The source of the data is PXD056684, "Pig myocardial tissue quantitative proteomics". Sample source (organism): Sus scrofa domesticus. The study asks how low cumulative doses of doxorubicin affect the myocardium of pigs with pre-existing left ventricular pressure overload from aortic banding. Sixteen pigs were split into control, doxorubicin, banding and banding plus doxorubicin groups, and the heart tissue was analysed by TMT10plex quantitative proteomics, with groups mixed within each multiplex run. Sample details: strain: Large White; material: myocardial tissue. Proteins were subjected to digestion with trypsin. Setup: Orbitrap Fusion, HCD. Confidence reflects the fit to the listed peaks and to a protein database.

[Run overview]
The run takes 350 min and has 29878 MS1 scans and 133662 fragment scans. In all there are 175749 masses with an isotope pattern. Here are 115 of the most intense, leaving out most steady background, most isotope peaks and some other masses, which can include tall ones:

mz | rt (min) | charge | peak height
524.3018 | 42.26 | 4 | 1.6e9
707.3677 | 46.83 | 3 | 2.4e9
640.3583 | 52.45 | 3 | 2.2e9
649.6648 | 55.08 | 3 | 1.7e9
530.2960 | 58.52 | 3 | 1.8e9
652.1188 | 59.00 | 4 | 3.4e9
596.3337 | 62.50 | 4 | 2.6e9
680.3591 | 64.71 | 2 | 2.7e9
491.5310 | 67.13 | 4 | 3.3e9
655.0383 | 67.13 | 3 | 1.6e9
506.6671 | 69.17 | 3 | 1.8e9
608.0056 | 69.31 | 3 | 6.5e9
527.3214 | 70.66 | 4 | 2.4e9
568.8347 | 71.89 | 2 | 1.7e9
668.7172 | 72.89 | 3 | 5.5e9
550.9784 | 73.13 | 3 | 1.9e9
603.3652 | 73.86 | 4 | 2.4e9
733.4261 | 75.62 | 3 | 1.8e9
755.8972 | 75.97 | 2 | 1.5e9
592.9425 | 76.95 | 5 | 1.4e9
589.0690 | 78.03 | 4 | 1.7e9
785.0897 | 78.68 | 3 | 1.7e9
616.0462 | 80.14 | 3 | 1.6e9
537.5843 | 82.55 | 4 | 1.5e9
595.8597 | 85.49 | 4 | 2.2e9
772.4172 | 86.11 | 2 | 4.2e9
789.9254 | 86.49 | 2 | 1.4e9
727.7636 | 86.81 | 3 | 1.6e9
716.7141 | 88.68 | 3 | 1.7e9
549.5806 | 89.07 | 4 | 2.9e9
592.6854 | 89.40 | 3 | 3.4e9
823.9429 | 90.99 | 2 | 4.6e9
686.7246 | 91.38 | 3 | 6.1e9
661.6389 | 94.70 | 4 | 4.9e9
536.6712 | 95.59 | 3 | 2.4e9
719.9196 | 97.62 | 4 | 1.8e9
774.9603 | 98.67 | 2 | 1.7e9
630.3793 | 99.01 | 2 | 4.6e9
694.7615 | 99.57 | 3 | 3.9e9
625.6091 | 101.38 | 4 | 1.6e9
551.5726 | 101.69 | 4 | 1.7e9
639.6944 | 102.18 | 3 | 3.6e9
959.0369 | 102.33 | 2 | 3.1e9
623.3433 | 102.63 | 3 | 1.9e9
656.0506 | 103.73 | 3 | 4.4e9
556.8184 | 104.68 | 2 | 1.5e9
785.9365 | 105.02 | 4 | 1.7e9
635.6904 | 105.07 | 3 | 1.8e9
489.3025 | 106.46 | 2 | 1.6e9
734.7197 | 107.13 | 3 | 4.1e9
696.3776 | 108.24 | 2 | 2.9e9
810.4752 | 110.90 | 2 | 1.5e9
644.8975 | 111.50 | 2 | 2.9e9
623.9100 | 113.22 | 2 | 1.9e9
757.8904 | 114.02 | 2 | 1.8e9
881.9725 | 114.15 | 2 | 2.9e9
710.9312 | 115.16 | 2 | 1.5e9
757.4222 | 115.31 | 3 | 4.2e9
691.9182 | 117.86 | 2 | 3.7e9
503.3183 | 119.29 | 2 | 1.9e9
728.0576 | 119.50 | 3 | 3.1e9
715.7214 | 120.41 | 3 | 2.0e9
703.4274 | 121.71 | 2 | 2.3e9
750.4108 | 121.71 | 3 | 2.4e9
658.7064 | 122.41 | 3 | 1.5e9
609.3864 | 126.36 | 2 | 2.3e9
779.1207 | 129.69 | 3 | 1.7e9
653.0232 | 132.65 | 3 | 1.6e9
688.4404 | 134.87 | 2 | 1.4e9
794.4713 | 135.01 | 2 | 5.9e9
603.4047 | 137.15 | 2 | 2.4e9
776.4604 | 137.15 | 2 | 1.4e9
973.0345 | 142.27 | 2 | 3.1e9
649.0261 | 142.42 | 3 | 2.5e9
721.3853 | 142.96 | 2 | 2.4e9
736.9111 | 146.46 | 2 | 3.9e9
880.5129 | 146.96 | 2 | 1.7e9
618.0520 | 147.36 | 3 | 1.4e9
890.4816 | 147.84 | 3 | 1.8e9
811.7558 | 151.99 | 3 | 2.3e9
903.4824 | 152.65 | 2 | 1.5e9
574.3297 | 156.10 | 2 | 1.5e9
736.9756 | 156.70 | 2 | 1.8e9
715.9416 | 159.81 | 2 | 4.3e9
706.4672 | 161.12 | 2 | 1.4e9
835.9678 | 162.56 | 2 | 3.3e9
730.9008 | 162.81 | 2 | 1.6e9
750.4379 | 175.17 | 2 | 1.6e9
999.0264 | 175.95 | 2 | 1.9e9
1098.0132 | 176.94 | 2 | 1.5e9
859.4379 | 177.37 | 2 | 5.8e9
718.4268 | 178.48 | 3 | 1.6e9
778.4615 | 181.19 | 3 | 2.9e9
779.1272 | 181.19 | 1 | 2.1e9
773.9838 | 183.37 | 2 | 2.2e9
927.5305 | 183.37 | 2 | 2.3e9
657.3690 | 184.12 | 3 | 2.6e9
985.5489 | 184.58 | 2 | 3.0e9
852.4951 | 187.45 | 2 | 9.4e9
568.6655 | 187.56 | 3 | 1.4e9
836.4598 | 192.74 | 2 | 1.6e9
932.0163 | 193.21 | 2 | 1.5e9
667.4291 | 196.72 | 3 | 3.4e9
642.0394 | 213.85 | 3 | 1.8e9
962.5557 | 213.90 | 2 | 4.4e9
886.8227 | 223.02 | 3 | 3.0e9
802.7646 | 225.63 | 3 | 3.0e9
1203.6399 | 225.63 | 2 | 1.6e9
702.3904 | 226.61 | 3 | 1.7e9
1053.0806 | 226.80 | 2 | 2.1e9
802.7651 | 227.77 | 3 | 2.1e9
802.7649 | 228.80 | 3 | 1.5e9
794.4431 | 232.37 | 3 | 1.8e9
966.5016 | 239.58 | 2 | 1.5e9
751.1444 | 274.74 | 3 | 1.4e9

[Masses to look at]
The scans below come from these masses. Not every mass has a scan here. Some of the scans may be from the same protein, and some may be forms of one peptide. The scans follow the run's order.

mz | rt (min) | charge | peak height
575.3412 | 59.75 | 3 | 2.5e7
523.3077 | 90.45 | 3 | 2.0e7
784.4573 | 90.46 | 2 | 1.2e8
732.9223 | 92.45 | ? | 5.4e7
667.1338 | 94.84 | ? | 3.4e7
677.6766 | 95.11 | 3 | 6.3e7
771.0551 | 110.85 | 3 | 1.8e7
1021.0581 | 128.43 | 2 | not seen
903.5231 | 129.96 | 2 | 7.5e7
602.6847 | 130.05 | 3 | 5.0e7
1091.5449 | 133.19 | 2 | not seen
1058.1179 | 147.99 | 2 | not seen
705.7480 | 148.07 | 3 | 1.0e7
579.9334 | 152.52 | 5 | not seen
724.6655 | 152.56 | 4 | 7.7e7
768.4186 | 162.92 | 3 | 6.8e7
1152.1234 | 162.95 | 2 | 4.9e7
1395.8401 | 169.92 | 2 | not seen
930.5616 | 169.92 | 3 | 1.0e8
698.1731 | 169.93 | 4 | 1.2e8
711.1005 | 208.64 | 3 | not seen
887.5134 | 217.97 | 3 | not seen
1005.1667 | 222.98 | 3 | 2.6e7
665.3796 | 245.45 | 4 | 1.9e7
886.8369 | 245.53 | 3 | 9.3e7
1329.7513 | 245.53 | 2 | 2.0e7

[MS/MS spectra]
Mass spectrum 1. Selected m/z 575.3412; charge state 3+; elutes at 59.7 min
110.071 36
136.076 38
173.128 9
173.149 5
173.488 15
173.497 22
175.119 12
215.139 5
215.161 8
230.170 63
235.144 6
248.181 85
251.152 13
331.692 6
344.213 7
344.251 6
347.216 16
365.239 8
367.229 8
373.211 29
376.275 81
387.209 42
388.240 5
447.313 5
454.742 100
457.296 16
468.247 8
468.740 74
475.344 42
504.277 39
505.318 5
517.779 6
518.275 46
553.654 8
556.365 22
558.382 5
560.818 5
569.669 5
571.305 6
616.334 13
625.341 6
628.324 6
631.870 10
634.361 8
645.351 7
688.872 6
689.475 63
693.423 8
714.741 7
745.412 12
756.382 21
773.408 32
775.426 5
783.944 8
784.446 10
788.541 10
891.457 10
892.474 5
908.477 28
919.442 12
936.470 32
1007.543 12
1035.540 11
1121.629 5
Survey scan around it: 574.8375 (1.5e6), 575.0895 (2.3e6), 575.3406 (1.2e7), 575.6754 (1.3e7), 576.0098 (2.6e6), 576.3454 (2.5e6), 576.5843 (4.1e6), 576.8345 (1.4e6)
Proposed sequence: [+229.1629]-RDSGQYVLTVK[+229.1629] (prob. 0.99)
From: Titin (A0A8D1CN76)
Peak labels:
mz,ion
136.076,imm Y
215.139,int LT
230.170,intact tag
251.152,b2++
376.275,y1
387.209,b5++
468.740,b6++
475.344,y2
518.275,b7++
558.382,y3-H2O
569.669,precursor-NH3+++
571.305,b3-NH3
616.334,b9-H2O++
625.341,b9++
628.324,b4-NH3
645.351,b4
689.475,y4
745.412,a5
756.382,b5-NH3
773.408,b5
788.541,y5
908.477,a6
919.442,b6-NH3
936.470,b6
1007.543,a7
1035.540,b7

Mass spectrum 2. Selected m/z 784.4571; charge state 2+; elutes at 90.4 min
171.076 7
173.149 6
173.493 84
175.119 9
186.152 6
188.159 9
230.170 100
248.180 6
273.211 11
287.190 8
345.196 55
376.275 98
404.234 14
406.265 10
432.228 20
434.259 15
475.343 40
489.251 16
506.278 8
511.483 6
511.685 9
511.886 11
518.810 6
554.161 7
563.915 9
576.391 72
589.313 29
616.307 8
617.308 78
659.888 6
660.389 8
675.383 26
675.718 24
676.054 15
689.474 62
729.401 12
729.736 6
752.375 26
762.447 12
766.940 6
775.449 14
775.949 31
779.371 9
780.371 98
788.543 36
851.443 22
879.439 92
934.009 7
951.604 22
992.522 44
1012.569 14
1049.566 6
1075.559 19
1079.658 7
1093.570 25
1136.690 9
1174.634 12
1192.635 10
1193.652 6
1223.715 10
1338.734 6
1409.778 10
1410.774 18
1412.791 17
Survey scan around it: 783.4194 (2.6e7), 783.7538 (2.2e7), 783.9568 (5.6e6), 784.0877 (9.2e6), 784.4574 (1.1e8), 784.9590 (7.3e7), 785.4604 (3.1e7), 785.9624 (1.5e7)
Against scan 1, the neutral mass is about 156.10 Da lighter. Shared peaks include that scan's y1, y2, y4 and y5. Moved by the same mass: that scan's b4 to 489.251 (b3 here), b5 to 617.308 (b4 here), b6 to 780.371 (b5 here), b7 to 879.439 (b6 here).
Proposed sequence: [+229.1629]-DSGQYVLTVK[+229.1629] (prob. 0.99)
From: Titin (A0A8D1CN76)
Peak labels:
mz,ion
230.170,intact tag
345.196,b1
376.275,y1
404.234,a2
432.228,b2
475.343,y2
489.251,b3
576.391,y3
589.313,a4
617.308,b4
689.474,y4
752.375,a5
775.449,precursor-H2O++
775.949,precursor-NH3++
780.371,b5
788.543,y5
851.443,a6
879.439,b6
951.604,y6
992.522,b7
1075.559,b8-H2O
1079.658,y7
1093.570,b8
1136.690,y8
1174.634,b9-H2O
1192.635,b9
1223.715,y9

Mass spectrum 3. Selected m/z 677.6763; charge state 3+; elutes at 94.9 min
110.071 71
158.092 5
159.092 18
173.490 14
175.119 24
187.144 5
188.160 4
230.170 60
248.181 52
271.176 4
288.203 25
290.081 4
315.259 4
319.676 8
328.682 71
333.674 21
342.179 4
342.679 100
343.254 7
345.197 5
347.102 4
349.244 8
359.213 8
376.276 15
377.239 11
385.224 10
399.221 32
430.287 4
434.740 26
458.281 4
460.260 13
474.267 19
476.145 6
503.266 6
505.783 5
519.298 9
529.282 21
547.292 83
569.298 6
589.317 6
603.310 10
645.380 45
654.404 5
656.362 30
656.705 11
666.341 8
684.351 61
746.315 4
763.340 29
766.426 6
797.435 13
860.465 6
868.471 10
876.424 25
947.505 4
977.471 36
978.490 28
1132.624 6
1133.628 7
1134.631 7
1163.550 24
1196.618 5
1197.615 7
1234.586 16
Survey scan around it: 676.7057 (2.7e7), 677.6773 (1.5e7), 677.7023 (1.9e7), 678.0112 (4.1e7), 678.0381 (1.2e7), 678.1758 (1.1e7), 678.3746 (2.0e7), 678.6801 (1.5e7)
Proposed sequence: [+229.1629]-ETSHLAWTIC[+57.0215]EGELR (prob. 0.99)
From: Titin (A0A8D1CN76)
Peak labels:
mz,ion
110.071,imm H
158.092,y1-NH3
159.092,imm W
175.119,y1
230.170,intact tag
271.176,y2-NH3
288.203,y2
290.081,int C[+57.0215]E
333.674,b4-H2O++
342.679,b4++
347.102,int C[+57.0215]EG
359.213,b1
399.221,b5++
434.740,b6++
460.260,b2
474.267,y4
476.145,int C[+57.0215]EGE
519.298,a3
529.282,b3-H2O
547.292,b3
569.298,b8-H2O++
603.310,y5
666.341,b4-H2O
684.351,b4
746.315,y6-NH3
763.340,y6
797.435,b5
868.471,b6
876.424,y7
977.471,y8
1163.550,y9
1234.586,y10

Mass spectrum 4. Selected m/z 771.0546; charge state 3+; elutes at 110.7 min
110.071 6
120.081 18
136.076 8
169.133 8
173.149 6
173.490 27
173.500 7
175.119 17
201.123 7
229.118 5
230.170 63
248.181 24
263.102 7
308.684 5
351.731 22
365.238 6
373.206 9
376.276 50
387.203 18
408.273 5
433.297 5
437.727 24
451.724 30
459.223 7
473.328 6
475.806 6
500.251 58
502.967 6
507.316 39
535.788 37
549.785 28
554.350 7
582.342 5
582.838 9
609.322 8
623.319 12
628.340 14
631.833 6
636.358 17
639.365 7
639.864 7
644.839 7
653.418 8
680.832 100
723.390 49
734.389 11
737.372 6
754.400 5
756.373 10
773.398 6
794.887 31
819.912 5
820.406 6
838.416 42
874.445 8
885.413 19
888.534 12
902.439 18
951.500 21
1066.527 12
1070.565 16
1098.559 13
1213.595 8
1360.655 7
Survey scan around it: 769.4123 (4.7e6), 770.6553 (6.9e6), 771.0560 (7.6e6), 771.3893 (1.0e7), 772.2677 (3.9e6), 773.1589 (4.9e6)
Proposed sequence: [+229.1629]-EREEEPVFDLDSEMK[+229.1629] (prob. 0.99)
From: Titin (A0A8D1CN76)
Peak labels:
mz,ion
120.081,imm F
201.123,int DL-CO
229.118,int DL
230.170,intact tag
263.102,int FD
376.276,y1
387.203,b4++
451.724,b5++
459.223,int PVFD
500.251,b6++
507.316,y2
549.785,b7++
623.319,b8++
636.358,y3
680.832,b9++
723.390,y4
737.372,b10++
756.373,b4-NH3
773.398,b4
794.887,b11++
820.406,y5-H2O
838.416,y5
874.445,a5
885.413,b5-NH3
902.439,b5
951.500,y6
1066.527,y7
1070.565,a7
1098.559,b7
1213.595,y8
1360.655,b9

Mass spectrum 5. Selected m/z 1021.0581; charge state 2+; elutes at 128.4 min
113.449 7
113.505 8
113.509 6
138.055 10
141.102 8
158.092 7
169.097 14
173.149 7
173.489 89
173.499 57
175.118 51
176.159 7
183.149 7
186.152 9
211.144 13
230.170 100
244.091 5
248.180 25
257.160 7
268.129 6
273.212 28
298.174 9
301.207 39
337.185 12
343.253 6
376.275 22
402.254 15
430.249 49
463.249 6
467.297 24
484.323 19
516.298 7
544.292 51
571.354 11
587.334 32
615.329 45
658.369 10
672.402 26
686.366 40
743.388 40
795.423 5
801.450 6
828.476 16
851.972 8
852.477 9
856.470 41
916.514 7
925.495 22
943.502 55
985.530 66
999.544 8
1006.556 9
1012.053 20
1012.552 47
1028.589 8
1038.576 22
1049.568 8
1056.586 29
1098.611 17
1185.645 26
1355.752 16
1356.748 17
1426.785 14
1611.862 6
Proposed sequence: [+229.1629]-AENAAGLSLPSETSPLVR (prob. 0.99)
From: Titin (A0A8D1CN76)
Peak labels:
mz,ion
158.092,y1-NH3
175.118,y1
183.149,int LP-CO
211.144,int LP
230.170,intact tag
244.091,int EN
257.160,y2-NH3
273.212,a1
298.174,int SLP
301.207,b1
402.254,a2
430.249,b2
467.297,y4-NH3
484.323,y4
516.298,a3
544.292,b3
571.354,y5
587.334,a4
615.329,b4
658.369,a5
672.402,y6
686.366,b5
743.388,b6
801.450,y7
828.476,a7
856.470,b7
925.495,b8-H2O
943.502,b8
985.530,y9
1012.053,precursor-H2O++
1012.552,precursor-NH3++
1028.589,a9
1038.576,b9-H2O
1056.586,b9
1098.611,y10
1185.645,y11
1355.752,y13
1356.748,y13 isotope
1426.785,y14
1611.862,y16

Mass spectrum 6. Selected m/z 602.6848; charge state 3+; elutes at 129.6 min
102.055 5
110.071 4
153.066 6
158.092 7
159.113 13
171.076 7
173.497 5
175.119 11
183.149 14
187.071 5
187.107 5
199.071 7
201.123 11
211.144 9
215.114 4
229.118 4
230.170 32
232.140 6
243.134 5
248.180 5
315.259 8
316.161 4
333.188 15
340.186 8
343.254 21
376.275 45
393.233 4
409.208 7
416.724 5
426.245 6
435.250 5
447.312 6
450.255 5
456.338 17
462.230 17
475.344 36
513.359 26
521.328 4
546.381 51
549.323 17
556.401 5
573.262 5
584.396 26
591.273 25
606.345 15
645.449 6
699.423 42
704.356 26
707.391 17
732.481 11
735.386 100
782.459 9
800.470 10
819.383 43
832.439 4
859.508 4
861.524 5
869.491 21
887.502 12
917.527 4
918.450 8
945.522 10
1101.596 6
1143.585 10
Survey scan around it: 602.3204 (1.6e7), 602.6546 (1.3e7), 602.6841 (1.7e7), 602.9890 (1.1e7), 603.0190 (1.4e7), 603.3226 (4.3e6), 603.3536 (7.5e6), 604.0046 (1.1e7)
Proposed sequence: [+229.1629]-YGVGEPLESVAVK[+229.1629] (prob. 0.99)
From: Titin (A0A8D1CN76)
Peak labels:
mz,ion
102.055,imm E
230.170,intact tag
340.186,int EPL
376.275,y1
393.233,b1
450.255,b2
475.344,y2
521.328,a3
546.381,y3
549.323,b3
606.345,b4
645.449,y4
707.391,a5
732.481,y5
735.386,b5
832.439,b6
861.524,y6
917.527,a7
945.522,b7
1143.585,b9-H2O
Apparently also in the isolation window: [+229.1629]-ILGADTSVDLEETGR [z=3] - y1 175.119, y2 232.140, y3 333.188, b2 456.338, y4 462.230, b3 513.359, b4 584.396, y5 591.273, b5 699.423, y6 704.356, b6 800.470, y7 819.383, b7 887.502, y8 918.450, b9 1101.596

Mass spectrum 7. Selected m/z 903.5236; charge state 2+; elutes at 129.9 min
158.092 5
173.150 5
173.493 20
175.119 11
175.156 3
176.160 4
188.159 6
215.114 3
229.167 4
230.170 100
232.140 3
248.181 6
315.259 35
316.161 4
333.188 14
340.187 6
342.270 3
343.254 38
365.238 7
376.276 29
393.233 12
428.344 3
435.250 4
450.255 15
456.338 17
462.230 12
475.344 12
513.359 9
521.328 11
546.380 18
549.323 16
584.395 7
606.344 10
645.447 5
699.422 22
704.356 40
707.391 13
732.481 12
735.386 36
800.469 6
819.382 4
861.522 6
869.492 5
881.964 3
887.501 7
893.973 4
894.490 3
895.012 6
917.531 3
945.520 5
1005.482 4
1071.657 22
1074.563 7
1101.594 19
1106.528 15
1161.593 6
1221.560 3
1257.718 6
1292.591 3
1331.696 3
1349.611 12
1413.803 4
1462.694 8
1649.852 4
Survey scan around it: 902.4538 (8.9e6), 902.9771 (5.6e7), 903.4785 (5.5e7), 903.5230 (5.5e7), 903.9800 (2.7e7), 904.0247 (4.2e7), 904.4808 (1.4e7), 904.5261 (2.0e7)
Same neutral mass as scan 6, in a different charge state and at about the same time. Recurring here: that scan's b5, b7, y1, y2, y3, y4, y5 and y6.
Proposed sequence: [+229.1629]-YGVGEPLESVAVK[+229.1629] (prob. 0.99)
From: Titin (A0A8D1CN76)
Peak labels:
mz,ion
230.170,intact tag
340.187,int EPL
365.238,a1
376.276,y1
393.233,b1
450.255,b2
475.344,y2
521.328,a3
546.380,y3
549.323,b3
606.344,b4
645.447,y4
707.391,a5
732.481,y5
735.386,b5
861.522,y6
895.012,precursor-NH3++
917.531,a7
945.520,b7
1071.657,y8
1074.563,b8
1161.593,b9
1257.718,y10
1331.696,b11
1413.803,y12
Apparently also in the isolation window: [+229.1629]-ILGADTSVDLEETGR [z=2] - y1 175.119, y2 232.140, y3 333.188, b2 456.338, y4 462.230, b3 513.359, b4 584.395, b5 699.422, y6 704.356, b6 800.469, y7 819.382, b7 887.501, y9 1005.482, b9 1101.594, y10 1106.528, y11 1221.560, y12 1292.591, y13 1349.611, y14 1462.694

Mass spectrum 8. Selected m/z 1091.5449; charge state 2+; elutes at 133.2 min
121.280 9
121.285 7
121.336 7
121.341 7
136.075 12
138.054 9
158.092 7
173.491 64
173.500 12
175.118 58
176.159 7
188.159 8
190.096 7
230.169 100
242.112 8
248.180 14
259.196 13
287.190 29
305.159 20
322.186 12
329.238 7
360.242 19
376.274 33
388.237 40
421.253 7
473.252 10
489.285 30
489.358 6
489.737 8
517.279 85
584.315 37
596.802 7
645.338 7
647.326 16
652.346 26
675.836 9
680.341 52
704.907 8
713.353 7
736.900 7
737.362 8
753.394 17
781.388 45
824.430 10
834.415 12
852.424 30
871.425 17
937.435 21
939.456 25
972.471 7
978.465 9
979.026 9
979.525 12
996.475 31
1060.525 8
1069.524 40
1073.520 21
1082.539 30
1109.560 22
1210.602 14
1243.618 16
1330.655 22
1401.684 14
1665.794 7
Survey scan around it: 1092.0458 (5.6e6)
Proposed sequence: [+229.1629]-GTEYTASGLTTGTEYVFR (prob. 0.99)
From: Titin (A0A8D1CN76)
Peak labels:
mz,ion
136.075,imm Y
158.092,y1-NH3
175.118,y1
230.169,intact tag
259.196,a1
287.190,b1
305.159,y2-NH3
322.186,y2
360.242,a2
388.237,b2
421.253,y3
489.285,a3
517.279,b3
584.315,y4
652.346,a4
680.341,b4
713.353,y5
753.394,a5
781.388,b5
824.430,a6
834.415,b6-H2O
852.424,b6
871.425,y7
939.456,b7
972.471,y8
978.465,b8-H2O
996.475,b8
1073.520,y9
1082.539,precursor-H2O++
1109.560,b9
1210.602,b10
1243.618,y11
1330.655,y12
1401.684,y13
1665.794,y15

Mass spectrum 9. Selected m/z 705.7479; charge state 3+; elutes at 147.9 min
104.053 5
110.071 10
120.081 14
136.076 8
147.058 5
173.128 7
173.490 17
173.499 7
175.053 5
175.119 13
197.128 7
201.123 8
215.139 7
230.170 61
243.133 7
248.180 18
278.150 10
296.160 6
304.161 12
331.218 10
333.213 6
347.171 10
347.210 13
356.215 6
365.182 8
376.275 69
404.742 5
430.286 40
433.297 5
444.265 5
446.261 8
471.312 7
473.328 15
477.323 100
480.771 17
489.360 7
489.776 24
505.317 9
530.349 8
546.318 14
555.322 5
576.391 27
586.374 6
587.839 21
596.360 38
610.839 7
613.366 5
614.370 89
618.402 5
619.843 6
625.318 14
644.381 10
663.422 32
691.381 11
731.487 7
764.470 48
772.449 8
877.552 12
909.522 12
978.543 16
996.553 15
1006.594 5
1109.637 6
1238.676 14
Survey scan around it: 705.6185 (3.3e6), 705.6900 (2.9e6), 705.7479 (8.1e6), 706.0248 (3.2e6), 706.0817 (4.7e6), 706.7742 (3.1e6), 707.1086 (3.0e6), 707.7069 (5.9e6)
Proposed sequence: [+229.1629]-TVPSPPTSLEITSVTK[+229.1629] (prob. 0.99)
From: Titin (A0A8D1CN76)
Peak labels:
mz,ion
173.128,int SL-CO
197.128,int VP
201.123,int SL
215.139,int IT
230.170,intact tag
243.133,int LE
278.150,int PPT-H2O
296.160,int PPT
331.218,b1
356.215,int LEI
376.275,y1
430.286,b2
477.323,y2
576.391,y3
586.374,a4
596.360,b4-H2O
614.370,b4
625.318,int PPTSLE
663.422,y4
764.470,y5
877.552,y6
909.522,b7
978.543,b8-H2O
996.553,b8
1006.594,y7
1109.637,b9
1238.676,b10

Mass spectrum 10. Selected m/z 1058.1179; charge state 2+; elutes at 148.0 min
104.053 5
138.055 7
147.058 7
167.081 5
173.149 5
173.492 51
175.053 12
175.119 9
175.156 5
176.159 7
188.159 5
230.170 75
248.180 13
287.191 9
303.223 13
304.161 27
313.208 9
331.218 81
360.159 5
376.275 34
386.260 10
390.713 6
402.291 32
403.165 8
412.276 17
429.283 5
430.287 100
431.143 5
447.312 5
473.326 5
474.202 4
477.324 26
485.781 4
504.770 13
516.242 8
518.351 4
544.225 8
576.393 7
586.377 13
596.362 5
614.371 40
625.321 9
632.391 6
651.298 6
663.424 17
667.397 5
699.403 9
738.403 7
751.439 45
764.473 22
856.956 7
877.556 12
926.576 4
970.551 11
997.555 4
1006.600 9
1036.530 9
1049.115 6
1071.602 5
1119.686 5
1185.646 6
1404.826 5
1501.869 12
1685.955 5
The same neutral mass as scan 9, in a different charge state and at about the same time. Recurring here: that scan's b4, y1, y2, y3, y4, y5, y6 and y7.
Proposed sequence: [+229.1629]-TVPSPPTSLEITSVTK[+229.1629] (prob. 0.99)
From: Titin (A0A8D1CN76)
Peak labels:
mz,ion
230.170,intact tag
303.223,a1
331.218,b1
376.275,y1
402.291,a2
412.276,b2-H2O
430.287,b2
477.324,y2
576.393,y3
586.377,a4
596.362,b4-H2O
614.371,b4
625.321,int PPTSLE
663.424,y4
751.439,y12++
764.473,y5
877.556,y6
1006.600,y7
1049.115,precursor-H2O++
1119.686,y8
1404.826,y11
1501.869,y12
1685.955,y14

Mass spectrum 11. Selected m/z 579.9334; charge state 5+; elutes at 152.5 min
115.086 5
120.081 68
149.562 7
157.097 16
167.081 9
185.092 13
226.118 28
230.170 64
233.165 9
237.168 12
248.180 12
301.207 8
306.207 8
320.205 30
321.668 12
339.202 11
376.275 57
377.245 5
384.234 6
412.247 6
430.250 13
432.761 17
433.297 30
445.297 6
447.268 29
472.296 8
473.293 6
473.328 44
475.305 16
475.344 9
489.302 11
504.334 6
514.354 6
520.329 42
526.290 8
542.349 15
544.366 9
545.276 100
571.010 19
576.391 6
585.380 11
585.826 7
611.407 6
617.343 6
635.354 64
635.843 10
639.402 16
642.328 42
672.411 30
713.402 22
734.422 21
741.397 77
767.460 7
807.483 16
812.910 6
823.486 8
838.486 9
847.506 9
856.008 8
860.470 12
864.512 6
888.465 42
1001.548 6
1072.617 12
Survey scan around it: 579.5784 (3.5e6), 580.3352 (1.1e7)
Proposed sequence: [+229.1629]-AEDPVFLPSPPSK[+229.1629]PQIVDSGK[+229.1629] (prob. 0.99)
From: Titin (A0A8D1CN76)
Peak labels:
mz,ion
120.081,imm F
157.097,int PS-CO
167.081,int PS-H2O
185.092,int PS
226.118,int PQ
230.170,intact tag
301.207,b1
339.202,int PQI
376.275,y1
430.250,b2
433.297,y2
445.297,int SK[+229.1629]
520.329,y3
542.349,int PSK[+229.1629]
545.276,b3
571.010,y12+++
617.343,y4-H2O
635.354,y4
639.402,int PPSK[+229.1629]
642.328,b4
713.402,a5
734.422,y5
741.397,b5
767.460,int PSK[+229.1629]PQ
807.483,y11++
823.486,int PSPPSK[+229.1629]
847.506,y6
856.008,y12++
860.470,a6
864.512,int PPSK[+229.1629]PQ
888.465,b6
1001.548,b7
1072.617,y8

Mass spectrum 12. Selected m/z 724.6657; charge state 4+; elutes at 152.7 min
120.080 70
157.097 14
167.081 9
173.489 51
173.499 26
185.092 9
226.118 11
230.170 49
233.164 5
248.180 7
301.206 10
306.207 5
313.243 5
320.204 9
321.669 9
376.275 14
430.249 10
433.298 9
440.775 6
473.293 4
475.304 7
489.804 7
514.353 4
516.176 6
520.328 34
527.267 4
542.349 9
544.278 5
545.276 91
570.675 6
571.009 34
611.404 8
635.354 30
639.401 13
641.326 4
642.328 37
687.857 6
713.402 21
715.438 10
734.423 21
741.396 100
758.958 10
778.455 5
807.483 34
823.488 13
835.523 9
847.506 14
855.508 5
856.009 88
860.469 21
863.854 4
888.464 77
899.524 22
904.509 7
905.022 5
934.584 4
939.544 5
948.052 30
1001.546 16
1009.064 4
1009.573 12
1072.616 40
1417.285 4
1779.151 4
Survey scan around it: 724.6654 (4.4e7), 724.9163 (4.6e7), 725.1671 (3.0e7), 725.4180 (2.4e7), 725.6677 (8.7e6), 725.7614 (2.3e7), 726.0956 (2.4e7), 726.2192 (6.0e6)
The same neutral mass as scan 11, at another charge and at about the same time. Recurring here: that scan's y3, y4, y5, y6, y8, y11++, y12++ and y12+++.
Proposed sequence: [+229.1629]-AEDPVFLPSPPSK[+229.1629]PQIVDSGK[+229.1629] (prob. 0.99)
From: Titin (A0A8D1CN76)
Peak labels:
mz,ion
120.080,imm F
157.097,int PS-CO
167.081,int PS-H2O
185.092,int PS
226.118,int PQ
230.170,intact tag
301.206,b1
376.275,y1
430.249,b2
433.298,y2
520.328,y3
527.267,b3-H2O
542.349,int PSK[+229.1629]
545.276,b3
571.009,y12+++
635.354,y4
639.401,int PPSK[+229.1629]
642.328,b4
713.402,a5
715.438,y9++
734.423,y5
741.396,b5
758.958,y10++
807.483,y11++
823.488,int PSPPSK[+229.1629]
847.506,y6
856.009,y12++
860.469,a6
888.464,b6
899.524,y13++
939.544,y14-NH3++
948.052,y14++
1001.546,b7
1072.616,y8

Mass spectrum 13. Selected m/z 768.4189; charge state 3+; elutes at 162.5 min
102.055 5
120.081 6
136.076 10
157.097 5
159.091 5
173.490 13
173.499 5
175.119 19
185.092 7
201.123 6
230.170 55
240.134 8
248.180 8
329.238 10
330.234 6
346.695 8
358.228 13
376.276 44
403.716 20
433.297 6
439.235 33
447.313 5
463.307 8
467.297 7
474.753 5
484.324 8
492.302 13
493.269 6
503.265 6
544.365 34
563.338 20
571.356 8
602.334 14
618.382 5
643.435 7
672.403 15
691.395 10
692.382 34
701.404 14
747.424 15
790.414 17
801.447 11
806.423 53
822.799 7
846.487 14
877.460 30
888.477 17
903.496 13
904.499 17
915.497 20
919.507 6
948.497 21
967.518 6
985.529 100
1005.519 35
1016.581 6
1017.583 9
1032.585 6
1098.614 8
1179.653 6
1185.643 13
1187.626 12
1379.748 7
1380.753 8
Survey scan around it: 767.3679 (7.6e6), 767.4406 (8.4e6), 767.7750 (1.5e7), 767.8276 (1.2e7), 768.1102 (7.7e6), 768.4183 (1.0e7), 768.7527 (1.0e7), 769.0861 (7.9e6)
Relative to scan 5, this peptide measures about 262.13 Da heavier. Recurring here: that scan's y1, y4, y5, y6, y7, y9, y10 and y11. Shifted by that mass: that scan's b1 to 563.338 (b3 here), b2 to 692.382 (b4 here), b3 to 806.423 (b5 here), b4 to 877.460 (b6 here), b5 to 948.497 (b7 here).
Proposed sequence: [+229.1629]-VYAENAAGLSLPSETSPLVR (prob. 0.99)
From: Titin (A0A8D1CN76)
Peak labels:
mz,ion
102.055,imm E
136.076,imm Y
157.097,int PS-CO
175.119,y1
185.092,int PS
201.123,int LS
230.170,intact tag
329.238,b1
467.297,y4-NH3
484.324,y4
492.302,b2
493.269,y9++
563.338,b3
571.356,y5
672.403,y6
692.382,b4
801.447,y7
806.423,b5
877.460,b6
888.477,y8
948.497,b7
967.518,y9-H2O
985.529,y9
1005.519,b8
1098.614,y10
1185.643,y11
1187.626,b10-H2O

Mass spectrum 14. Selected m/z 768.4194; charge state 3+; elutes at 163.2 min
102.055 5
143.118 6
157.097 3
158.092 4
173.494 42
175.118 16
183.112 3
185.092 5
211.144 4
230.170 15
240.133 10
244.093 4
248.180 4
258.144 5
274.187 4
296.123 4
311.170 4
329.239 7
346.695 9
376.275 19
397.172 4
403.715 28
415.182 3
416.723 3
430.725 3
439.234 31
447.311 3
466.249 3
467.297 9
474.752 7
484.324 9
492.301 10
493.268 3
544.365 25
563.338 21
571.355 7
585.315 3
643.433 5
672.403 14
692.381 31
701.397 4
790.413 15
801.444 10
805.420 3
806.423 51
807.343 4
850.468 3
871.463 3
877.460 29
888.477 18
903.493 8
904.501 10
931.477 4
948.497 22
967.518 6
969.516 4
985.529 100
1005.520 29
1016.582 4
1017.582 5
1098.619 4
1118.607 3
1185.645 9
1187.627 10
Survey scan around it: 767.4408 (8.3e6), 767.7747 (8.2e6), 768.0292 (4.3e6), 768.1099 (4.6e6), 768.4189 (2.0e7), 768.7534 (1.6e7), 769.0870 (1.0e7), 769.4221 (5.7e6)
The same precursor as scan 13. Recurring here: that scan's y5, y6, y7, y8, y9, y9++, y10 and y11.
Proposed sequence: [+229.1629]-VYAENAAGLSLPSETSPLVR (prob. 0.99)
From: Titin (A0A8D1CN76)
Peak labels:
mz,ion
102.055,imm E
157.097,int PS-CO
158.092,y1-NH3
175.118,y1
185.092,int PS
211.144,int LP
230.170,intact tag
240.133,int GLS-H2O
244.093,int EN
258.144,int GLS
274.187,y2
329.239,b1
415.182,int PSET
467.297,y4-NH3
484.324,y4
492.301,b2
493.268,y9++
563.338,b3
571.355,y5
672.403,y6
692.381,b4
801.444,y7
806.423,b5
877.460,b6
888.477,y8
931.477,b7-NH3
948.497,b7
967.518,y9-H2O
985.529,y9
1005.520,b8
1098.619,y10
1118.607,b9
1185.645,y11
1187.627,b10-H2O
Apparently also in the isolation window: [+229.1629]-ATSTAELLVQGEEVVPAK[+229.1629] [z=3] - y1 376.275, y2 447.311, y3 544.365, y4 643.433, b6 790.413, b7 903.493, b8 1016.582

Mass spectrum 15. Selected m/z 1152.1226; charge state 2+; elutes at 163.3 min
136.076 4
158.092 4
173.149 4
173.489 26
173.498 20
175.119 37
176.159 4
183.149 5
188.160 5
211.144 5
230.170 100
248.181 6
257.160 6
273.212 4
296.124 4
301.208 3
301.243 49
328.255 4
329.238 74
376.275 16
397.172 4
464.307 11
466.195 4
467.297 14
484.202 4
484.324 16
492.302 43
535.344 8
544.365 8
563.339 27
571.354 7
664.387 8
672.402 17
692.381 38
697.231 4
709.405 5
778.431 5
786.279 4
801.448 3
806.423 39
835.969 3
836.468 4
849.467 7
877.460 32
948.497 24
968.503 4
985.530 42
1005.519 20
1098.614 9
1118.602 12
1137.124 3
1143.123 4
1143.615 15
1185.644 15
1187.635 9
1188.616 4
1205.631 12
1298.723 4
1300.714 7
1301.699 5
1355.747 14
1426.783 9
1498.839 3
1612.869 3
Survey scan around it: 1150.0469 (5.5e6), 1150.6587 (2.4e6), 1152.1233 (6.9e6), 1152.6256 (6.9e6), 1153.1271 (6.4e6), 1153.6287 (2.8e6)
The same neutral mass as scan 13, in a different charge state. Recurring here: that scan's y1, y4, y5, y6, y7, y9, y10 and y11.
Proposed sequence: [+229.1629]-VYAENAAGLSLPSETSPLVR (prob. 0.99)
From: Titin (A0A8D1CN76)
Peak labels:
mz,ion
136.076,imm Y
158.092,y1-NH3
175.119,y1
183.149,int LP-CO
211.144,int LP
230.170,intact tag
257.160,y2-NH3
301.243,a1
329.238,b1
464.307,a2
467.297,y4-NH3
484.324,y4
492.302,b2
535.344,a3
563.339,b3
571.354,y5
664.387,a4
672.402,y6
692.381,b4
778.431,a5
801.448,y7
806.423,b5
849.467,a6
877.460,b6
948.497,b7
968.503,y9-NH3
985.530,y9
1005.519,b8
1098.614,y10
1118.602,b9
1143.123,precursor-H2O++
1143.615,precursor-NH3++
1185.644,y11
1188.616,b10-NH3
1205.631,b10
1298.723,y12
1300.714,b11-H2O
1301.699,b11-NH3
1355.747,y13
1426.783,y14

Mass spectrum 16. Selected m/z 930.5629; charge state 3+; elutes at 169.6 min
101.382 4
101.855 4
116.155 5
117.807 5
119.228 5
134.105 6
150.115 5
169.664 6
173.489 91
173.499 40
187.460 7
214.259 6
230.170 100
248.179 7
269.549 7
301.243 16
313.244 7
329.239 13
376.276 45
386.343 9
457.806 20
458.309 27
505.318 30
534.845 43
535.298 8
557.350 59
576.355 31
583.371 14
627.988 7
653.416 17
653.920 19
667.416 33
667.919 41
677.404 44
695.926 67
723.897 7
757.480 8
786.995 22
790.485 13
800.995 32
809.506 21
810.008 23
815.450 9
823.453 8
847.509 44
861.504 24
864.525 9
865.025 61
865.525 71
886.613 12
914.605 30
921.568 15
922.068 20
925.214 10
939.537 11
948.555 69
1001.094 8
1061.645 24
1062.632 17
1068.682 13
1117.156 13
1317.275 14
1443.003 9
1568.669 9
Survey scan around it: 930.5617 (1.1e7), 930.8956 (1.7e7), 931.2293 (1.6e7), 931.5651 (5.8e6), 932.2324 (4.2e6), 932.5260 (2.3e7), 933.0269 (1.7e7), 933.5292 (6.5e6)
Proposed sequence: [+229.1629]-VLDK[+229.1629]PGPPAGPLQITGLTAEK[+229.1629] (prob. 0.99)
From: Titin (A0A8D1CN76)
Peak labels:
mz,ion
230.170,intact tag
301.243,a1
329.239,b1
376.276,y1
457.806,b4++
505.318,y2
534.845,b6++
557.350,b3
576.355,y3
583.371,b7++
667.416,b9++
667.919,b9++ isotope
677.404,y4
695.926,b10++
790.485,y5
800.995,b12++
847.509,y6
861.504,y15++
865.025,b13++
865.525,b13++ isotope
886.613,a4
914.605,b4
921.568,b14++
922.068,b14++ isotope
948.555,y7
1061.645,y8
1068.682,b6

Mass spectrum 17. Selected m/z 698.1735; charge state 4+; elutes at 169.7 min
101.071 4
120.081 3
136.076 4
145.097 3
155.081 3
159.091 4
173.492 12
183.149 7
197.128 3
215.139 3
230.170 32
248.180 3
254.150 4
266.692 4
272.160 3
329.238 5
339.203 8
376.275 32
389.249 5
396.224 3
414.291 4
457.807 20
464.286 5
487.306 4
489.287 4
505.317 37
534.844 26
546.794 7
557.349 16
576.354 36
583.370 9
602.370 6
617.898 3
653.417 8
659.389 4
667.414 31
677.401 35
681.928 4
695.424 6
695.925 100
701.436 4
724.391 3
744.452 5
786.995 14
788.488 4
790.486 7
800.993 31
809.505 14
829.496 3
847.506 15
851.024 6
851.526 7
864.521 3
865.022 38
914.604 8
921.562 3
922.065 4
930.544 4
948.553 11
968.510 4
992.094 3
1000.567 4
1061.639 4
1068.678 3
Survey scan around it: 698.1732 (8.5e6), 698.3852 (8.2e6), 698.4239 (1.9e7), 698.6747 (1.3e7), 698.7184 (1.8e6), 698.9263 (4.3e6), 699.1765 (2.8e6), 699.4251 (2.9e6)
Same neutral mass as scan 16, at another charge and at about the same time. Recurring here: scan 16's y1, y2, y3, y4, y5, y6, y7 and y8.
Proposed sequence: [+229.1629]-VLDK[+229.1629]PGPPAGPLQITGLTAEK[+229.1629] (prob. 0.99)
From: Titin (A0A8D1CN76)
Peak labels:
mz,ion
101.071,imm Q
155.081,int PG
197.128,int IT-H2O
215.139,int IT
230.170,intact tag
254.150,int ITG-H2O
272.160,int ITG
329.238,b1
339.203,y4++
376.275,y1
396.224,int GPLQ
457.807,b4++
487.306,y2-H2O
505.317,y2
534.844,b6++
557.349,b3
576.354,y3
583.370,b7++
659.389,y4-H2O
667.414,b9++
677.401,y4
695.925,b10++
744.452,b11++
790.486,y5
800.993,b12++
829.496,y6-H2O
847.506,y6
865.022,b13++
914.604,b4
921.562,b14++
922.065,b14++ isotope
930.544,y7-H2O
948.553,y7
992.094,b16-NH3++
1061.639,y8
1068.678,b6

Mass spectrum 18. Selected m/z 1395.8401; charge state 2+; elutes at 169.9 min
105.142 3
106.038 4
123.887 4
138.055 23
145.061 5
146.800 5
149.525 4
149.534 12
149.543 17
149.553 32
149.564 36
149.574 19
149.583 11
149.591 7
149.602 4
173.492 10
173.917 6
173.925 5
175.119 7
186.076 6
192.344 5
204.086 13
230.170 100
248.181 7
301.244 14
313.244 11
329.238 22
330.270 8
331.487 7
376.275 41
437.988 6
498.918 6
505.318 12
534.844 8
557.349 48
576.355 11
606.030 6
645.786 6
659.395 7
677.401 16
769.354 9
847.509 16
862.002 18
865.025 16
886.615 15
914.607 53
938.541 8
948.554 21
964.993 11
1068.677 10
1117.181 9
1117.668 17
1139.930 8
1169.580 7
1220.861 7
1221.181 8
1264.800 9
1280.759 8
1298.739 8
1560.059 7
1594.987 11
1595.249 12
Proposed sequence: [+229.1629]-VLDK[+229.1629]PGPPAGPLQITGLTAEK[+229.1629] picked at isotope +1 (prob. 0.99)
From: Titin (A0A8D1CN76)
Peak labels:
mz,ion
230.170,intact tag
301.244,a1
329.238,b1
376.275,y1
505.318,y2
557.349,b3
576.355,y3
659.395,y4-H2O
677.401,y4
847.509,y6
865.025,b13++
886.615,a4
914.607,b4
938.541,y17++
948.554,y7
1068.677,b6

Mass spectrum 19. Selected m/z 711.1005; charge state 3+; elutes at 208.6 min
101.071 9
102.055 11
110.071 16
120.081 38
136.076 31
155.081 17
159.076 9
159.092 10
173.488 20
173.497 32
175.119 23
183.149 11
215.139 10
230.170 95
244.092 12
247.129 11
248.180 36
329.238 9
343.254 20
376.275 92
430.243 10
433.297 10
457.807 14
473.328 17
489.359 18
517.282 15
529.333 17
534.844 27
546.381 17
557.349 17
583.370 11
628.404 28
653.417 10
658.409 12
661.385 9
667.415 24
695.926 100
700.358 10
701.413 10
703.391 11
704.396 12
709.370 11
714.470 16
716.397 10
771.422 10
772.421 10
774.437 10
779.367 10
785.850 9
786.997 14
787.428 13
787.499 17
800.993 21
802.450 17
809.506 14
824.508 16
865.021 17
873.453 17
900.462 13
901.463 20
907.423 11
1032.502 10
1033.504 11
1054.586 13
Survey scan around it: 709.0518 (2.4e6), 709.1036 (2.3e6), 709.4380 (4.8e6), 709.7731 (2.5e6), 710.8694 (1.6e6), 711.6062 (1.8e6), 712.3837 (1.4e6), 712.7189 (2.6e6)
Against scan 17, the neutral mass is about 658.39 Da lighter. The peaks in common include that scan's b3, b4++, b6++, b7++, b9++, b10++, b12++ and b13++.
Proposed sequence: [+229.1629]-VLDK[+229.1629]PGPPAGPLQITGL (prob. 0.99)
From: Titin (A0A8D1CN76)
Peak labels:
mz,ion
101.071,imm Q
230.170,intact tag
329.238,b1
457.807,b4++
534.844,b6++
557.349,b3
583.370,b7++
658.409,b9-H2O++
667.415,b9++
695.926,b10++
800.993,b12++
865.021,b13++

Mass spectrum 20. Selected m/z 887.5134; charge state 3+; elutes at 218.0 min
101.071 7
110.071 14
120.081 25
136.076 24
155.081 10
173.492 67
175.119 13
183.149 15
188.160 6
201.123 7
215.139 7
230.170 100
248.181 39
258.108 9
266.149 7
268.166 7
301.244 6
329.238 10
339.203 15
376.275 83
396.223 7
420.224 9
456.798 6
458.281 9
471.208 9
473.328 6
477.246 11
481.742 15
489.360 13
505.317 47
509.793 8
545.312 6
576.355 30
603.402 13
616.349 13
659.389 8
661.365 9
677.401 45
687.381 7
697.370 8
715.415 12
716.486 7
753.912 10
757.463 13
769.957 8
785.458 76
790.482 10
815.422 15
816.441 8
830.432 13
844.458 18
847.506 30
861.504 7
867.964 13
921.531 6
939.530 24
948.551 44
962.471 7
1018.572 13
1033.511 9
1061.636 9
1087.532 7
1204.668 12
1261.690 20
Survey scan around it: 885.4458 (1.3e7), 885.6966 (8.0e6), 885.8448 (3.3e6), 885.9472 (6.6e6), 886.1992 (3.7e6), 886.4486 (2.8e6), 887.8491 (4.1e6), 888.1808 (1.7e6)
Relative to scan 17, the neutral mass is about 129.15 Da lighter. Shared peaks include scan 17's y2, y3, y4, y4++, y5, y6, y7 and y8. Shifted by that mass: that scan's b4 to 785.458, b6 to 939.530.
Proposed sequence: [+229.1629]-VLDK[+100.0160]PGPPAGPLQITGLTAEK[+229.1629] (prob. 0.90)
From: Titin (A0A8D1CN76)
Peak labels:
mz,ion
101.071,imm Q
155.081,int PG
215.139,int IT
230.170,intact tag
266.149,int PPA
268.166,int GPL
301.244,a1
329.238,b1
339.203,y4++
376.275,y1
396.223,int GPLQ
420.224,int PGPPA
477.246,int PGPPAG
505.317,y2
509.793,b7-H2O++
576.355,y3
659.389,y4-H2O
677.401,y4
757.463,a4
785.458,b4
790.482,y5
847.506,y6
861.504,y15++
921.531,b6-H2O
939.530,b6
948.551,y7
1018.572,b7-H2O
1061.636,y8
1204.668,b9
1261.690,b10

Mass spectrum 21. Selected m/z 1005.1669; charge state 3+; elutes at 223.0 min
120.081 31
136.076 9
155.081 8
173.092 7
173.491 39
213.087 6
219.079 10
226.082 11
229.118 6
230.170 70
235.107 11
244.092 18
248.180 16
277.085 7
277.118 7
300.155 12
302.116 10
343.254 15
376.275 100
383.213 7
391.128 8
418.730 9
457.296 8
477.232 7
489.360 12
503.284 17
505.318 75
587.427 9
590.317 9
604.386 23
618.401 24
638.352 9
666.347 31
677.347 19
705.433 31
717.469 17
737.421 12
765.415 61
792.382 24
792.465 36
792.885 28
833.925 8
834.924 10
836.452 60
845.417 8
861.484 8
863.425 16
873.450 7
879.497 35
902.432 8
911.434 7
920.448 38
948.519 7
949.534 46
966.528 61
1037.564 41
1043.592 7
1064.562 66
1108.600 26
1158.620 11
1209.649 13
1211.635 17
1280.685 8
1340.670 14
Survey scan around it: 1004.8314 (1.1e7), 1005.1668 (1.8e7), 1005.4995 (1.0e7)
Proposed sequence: [+229.1629]-C[+57.0215]SLSWGPPQEDGGAAIDYYIVEK[+229.1629] (prob. 0.99)
From: Titin (A0A8D1CN76)
Peak labels:
mz,ion
136.076,imm Y
230.170,intact tag
300.155,int AID
376.275,y1
477.232,b2
505.318,y2
590.317,b3
604.386,y3
677.347,b4
717.469,y4
845.417,b5-H2O
863.425,b5
902.432,b6-H2O
920.448,b6
1043.592,y6
1158.620,y7

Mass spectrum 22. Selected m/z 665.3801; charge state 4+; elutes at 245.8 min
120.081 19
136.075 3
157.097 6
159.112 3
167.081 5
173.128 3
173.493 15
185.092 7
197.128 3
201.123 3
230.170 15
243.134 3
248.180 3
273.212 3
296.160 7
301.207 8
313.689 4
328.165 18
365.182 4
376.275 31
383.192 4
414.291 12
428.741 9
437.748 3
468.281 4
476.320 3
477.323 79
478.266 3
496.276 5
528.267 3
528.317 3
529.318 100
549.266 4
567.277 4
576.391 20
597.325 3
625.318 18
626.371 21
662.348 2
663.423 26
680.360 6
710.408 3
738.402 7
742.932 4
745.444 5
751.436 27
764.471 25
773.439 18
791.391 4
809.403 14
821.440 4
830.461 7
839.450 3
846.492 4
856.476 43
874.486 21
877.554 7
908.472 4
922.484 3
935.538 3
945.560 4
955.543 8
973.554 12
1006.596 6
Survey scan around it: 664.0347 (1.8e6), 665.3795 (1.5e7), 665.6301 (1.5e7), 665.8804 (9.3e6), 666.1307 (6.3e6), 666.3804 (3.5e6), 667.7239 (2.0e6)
Relative to scan 9, the neutral mass is about 543.27 Da heavier. The peaks in common include that scan's y1, y2, y3, y4, y5, y6 and y7. Shifted by that mass: scan 9's b1 to 874.486 (b6 here), b2 to 973.554 (b7 here).
Proposed sequence: [+229.1629]-ALDPFTVPSPPTSLEITSVTK[+229.1629] (prob. 0.99)
From: Titin (A0A8D1CN76)
Peak labels:
mz,ion
120.081,imm F
157.097,int PS-CO
167.081,int PS-H2O
173.128,int TV-CO
185.092,int PS
197.128,int VP
201.123,int TV
230.170,intact tag
243.134,int LE
273.212,a1
296.160,int PPT
301.207,b1
376.275,y1
383.192,int SPPT
414.291,b2
477.323,y2
496.276,int PPTSL
528.267,int PTSLE
529.318,b3
567.277,int PSPPTS
576.391,y3
625.318,int PPTSLE
626.371,b4
663.423,y4
745.444,a5
751.436,y12++
764.471,y5
773.439,b5
846.492,a6
856.476,b6-H2O
874.486,b6
877.554,y6
945.560,a7
955.543,b7-H2O
973.554,b7
1006.596,y7

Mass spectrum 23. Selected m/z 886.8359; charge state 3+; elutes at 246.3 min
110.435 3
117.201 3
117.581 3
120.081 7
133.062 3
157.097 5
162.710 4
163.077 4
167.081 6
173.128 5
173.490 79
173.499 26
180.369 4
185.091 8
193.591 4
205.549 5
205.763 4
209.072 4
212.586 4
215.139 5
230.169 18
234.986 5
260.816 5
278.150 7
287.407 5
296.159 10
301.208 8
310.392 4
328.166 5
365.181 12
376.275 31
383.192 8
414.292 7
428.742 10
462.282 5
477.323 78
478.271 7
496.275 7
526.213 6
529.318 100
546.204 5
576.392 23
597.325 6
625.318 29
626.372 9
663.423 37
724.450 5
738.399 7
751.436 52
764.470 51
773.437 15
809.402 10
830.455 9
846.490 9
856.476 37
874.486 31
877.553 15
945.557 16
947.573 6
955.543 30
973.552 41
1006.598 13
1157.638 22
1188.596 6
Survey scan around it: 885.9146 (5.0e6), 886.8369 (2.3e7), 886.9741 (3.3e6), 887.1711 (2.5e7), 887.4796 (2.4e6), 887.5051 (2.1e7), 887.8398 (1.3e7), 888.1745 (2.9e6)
Same neutral mass as scan 22, in a different charge state. Shared peaks include that scan's y1, y2, y3, y4, y5, y6, y7 and y12++.
Proposed sequence: [+229.1629]-ALDPFTVPSPPTSLEITSVTK[+229.1629] (prob. 0.99)
From: Titin (A0A8D1CN76)
Peak labels:
mz,ion
120.081,imm F
157.097,int PS-CO
167.081,int PS-H2O
185.091,int PS
215.139,int IT
230.169,intact tag
278.150,int PPT-H2O
296.159,int PPT
301.208,b1
376.275,y1
383.192,int SPPT
414.292,b2
477.323,y2
496.275,int PPTSL
529.318,b3
576.392,y3
625.318,int PPTSLE
626.372,b4
663.423,y4
751.436,y12++
764.470,y5
773.437,b5
846.490,a6
856.476,b6-H2O
874.486,b6
877.553,y6
945.557,a7
955.543,b7-H2O
973.552,b7
1006.598,y7
1157.638,b9

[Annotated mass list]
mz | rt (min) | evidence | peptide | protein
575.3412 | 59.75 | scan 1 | [+229.1629]-RDSGQYVLTVK[+229.1629] | Titin (A0A8D1CN76)
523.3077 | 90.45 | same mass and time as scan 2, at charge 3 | [+229.1629]-DSGQYVLTVK[+229.1629] | Titin (A0A8D1CN76)
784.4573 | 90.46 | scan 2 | [+229.1629]-DSGQYVLTVK[+229.1629] | Titin (A0A8D1CN76)
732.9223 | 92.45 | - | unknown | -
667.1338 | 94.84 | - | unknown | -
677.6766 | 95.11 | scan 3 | [+229.1629]-ETSHLAWTIC[+57.0215]EGELR | Titin (A0A8D1CN76)
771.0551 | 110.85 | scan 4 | [+229.1629]-EREEEPVFDLDSEMK[+229.1629] | Titin (A0A8D1CN76)
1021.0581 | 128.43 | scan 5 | [+229.1629]-AENAAGLSLPSETSPLVR | Titin (A0A8D1CN76)
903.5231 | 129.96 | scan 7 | [+229.1629]-YGVGEPLESVAVK[+229.1629] | Titin (A0A8D1CN76)
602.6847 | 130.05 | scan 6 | [+229.1629]-YGVGEPLESVAVK[+229.1629] | Titin (A0A8D1CN76)
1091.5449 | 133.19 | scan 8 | [+229.1629]-GTEYTASGLTTGTEYVFR | Titin (A0A8D1CN76)
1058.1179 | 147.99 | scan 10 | [+229.1629]-TVPSPPTSLEITSVTK[+229.1629] | Titin (A0A8D1CN76)
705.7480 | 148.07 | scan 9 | [+229.1629]-TVPSPPTSLEITSVTK[+229.1629] | Titin (A0A8D1CN76)
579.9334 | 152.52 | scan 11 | [+229.1629]-AEDPVFLPSPPSK[+229.1629]PQIVDSGK[+229.1629] | Titin (A0A8D1CN76)
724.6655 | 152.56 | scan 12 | [+229.1629]-AEDPVFLPSPPSK[+229.1629]PQIVDSGK[+229.1629] | Titin (A0A8D1CN76)
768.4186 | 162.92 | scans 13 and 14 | [+229.1629]-VYAENAAGLSLPSETSPLVR | Titin (A0A8D1CN76)
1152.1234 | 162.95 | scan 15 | [+229.1629]-VYAENAAGLSLPSETSPLVR | Titin (A0A8D1CN76)
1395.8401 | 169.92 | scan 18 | [+229.1629]-VLDK[+229.1629]PGPPAGPLQITGLTAEK[+229.1629] picked at isotope +1 | Titin (A0A8D1CN76)
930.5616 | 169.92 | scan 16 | [+229.1629]-VLDK[+229.1629]PGPPAGPLQITGLTAEK[+229.1629] | Titin (A0A8D1CN76)
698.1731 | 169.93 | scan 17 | [+229.1629]-VLDK[+229.1629]PGPPAGPLQITGLTAEK[+229.1629] | Titin (A0A8D1CN76)
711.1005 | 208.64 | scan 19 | [+229.1629]-VLDK[+229.1629]PGPPAGPLQITGL | Titin (A0A8D1CN76)
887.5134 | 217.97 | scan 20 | [+229.1629]-VLDK[+100.0160]PGPPAGPLQITGLTAEK[+229.1629] | Titin (A0A8D1CN76)
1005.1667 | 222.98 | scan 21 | [+229.1629]-C[+57.0215]SLSWGPPQEDGGAAIDYYIVEK[+229.1629] | Titin (A0A8D1CN76)
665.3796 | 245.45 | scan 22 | [+229.1629]-ALDPFTVPSPPTSLEITSVTK[+229.1629] | Titin (A0A8D1CN76)
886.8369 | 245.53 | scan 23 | [+229.1629]-ALDPFTVPSPPTSLEITSVTK[+229.1629] | Titin (A0A8D1CN76)
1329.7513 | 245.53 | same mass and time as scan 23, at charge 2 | [+229.1629]-ALDPFTVPSPPTSLEITSVTK[+229.1629] | Titin (A0A8D1CN76)

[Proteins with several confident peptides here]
- Scans 1, 2, 3, 4, 5, 6, 7, 8, 9, 10, 11, 12, 13, 14, 15, 16, 17, 18, 19, 20, 21, 22 and 23: 14 peptides of Titin (A0A8D1CN76). These scans cover residues 19452-19462, 19476-19519, 19521-19535, 19560-19593, 19654-19694, 19736-19753 and 19776-19790 of its 27023 residues.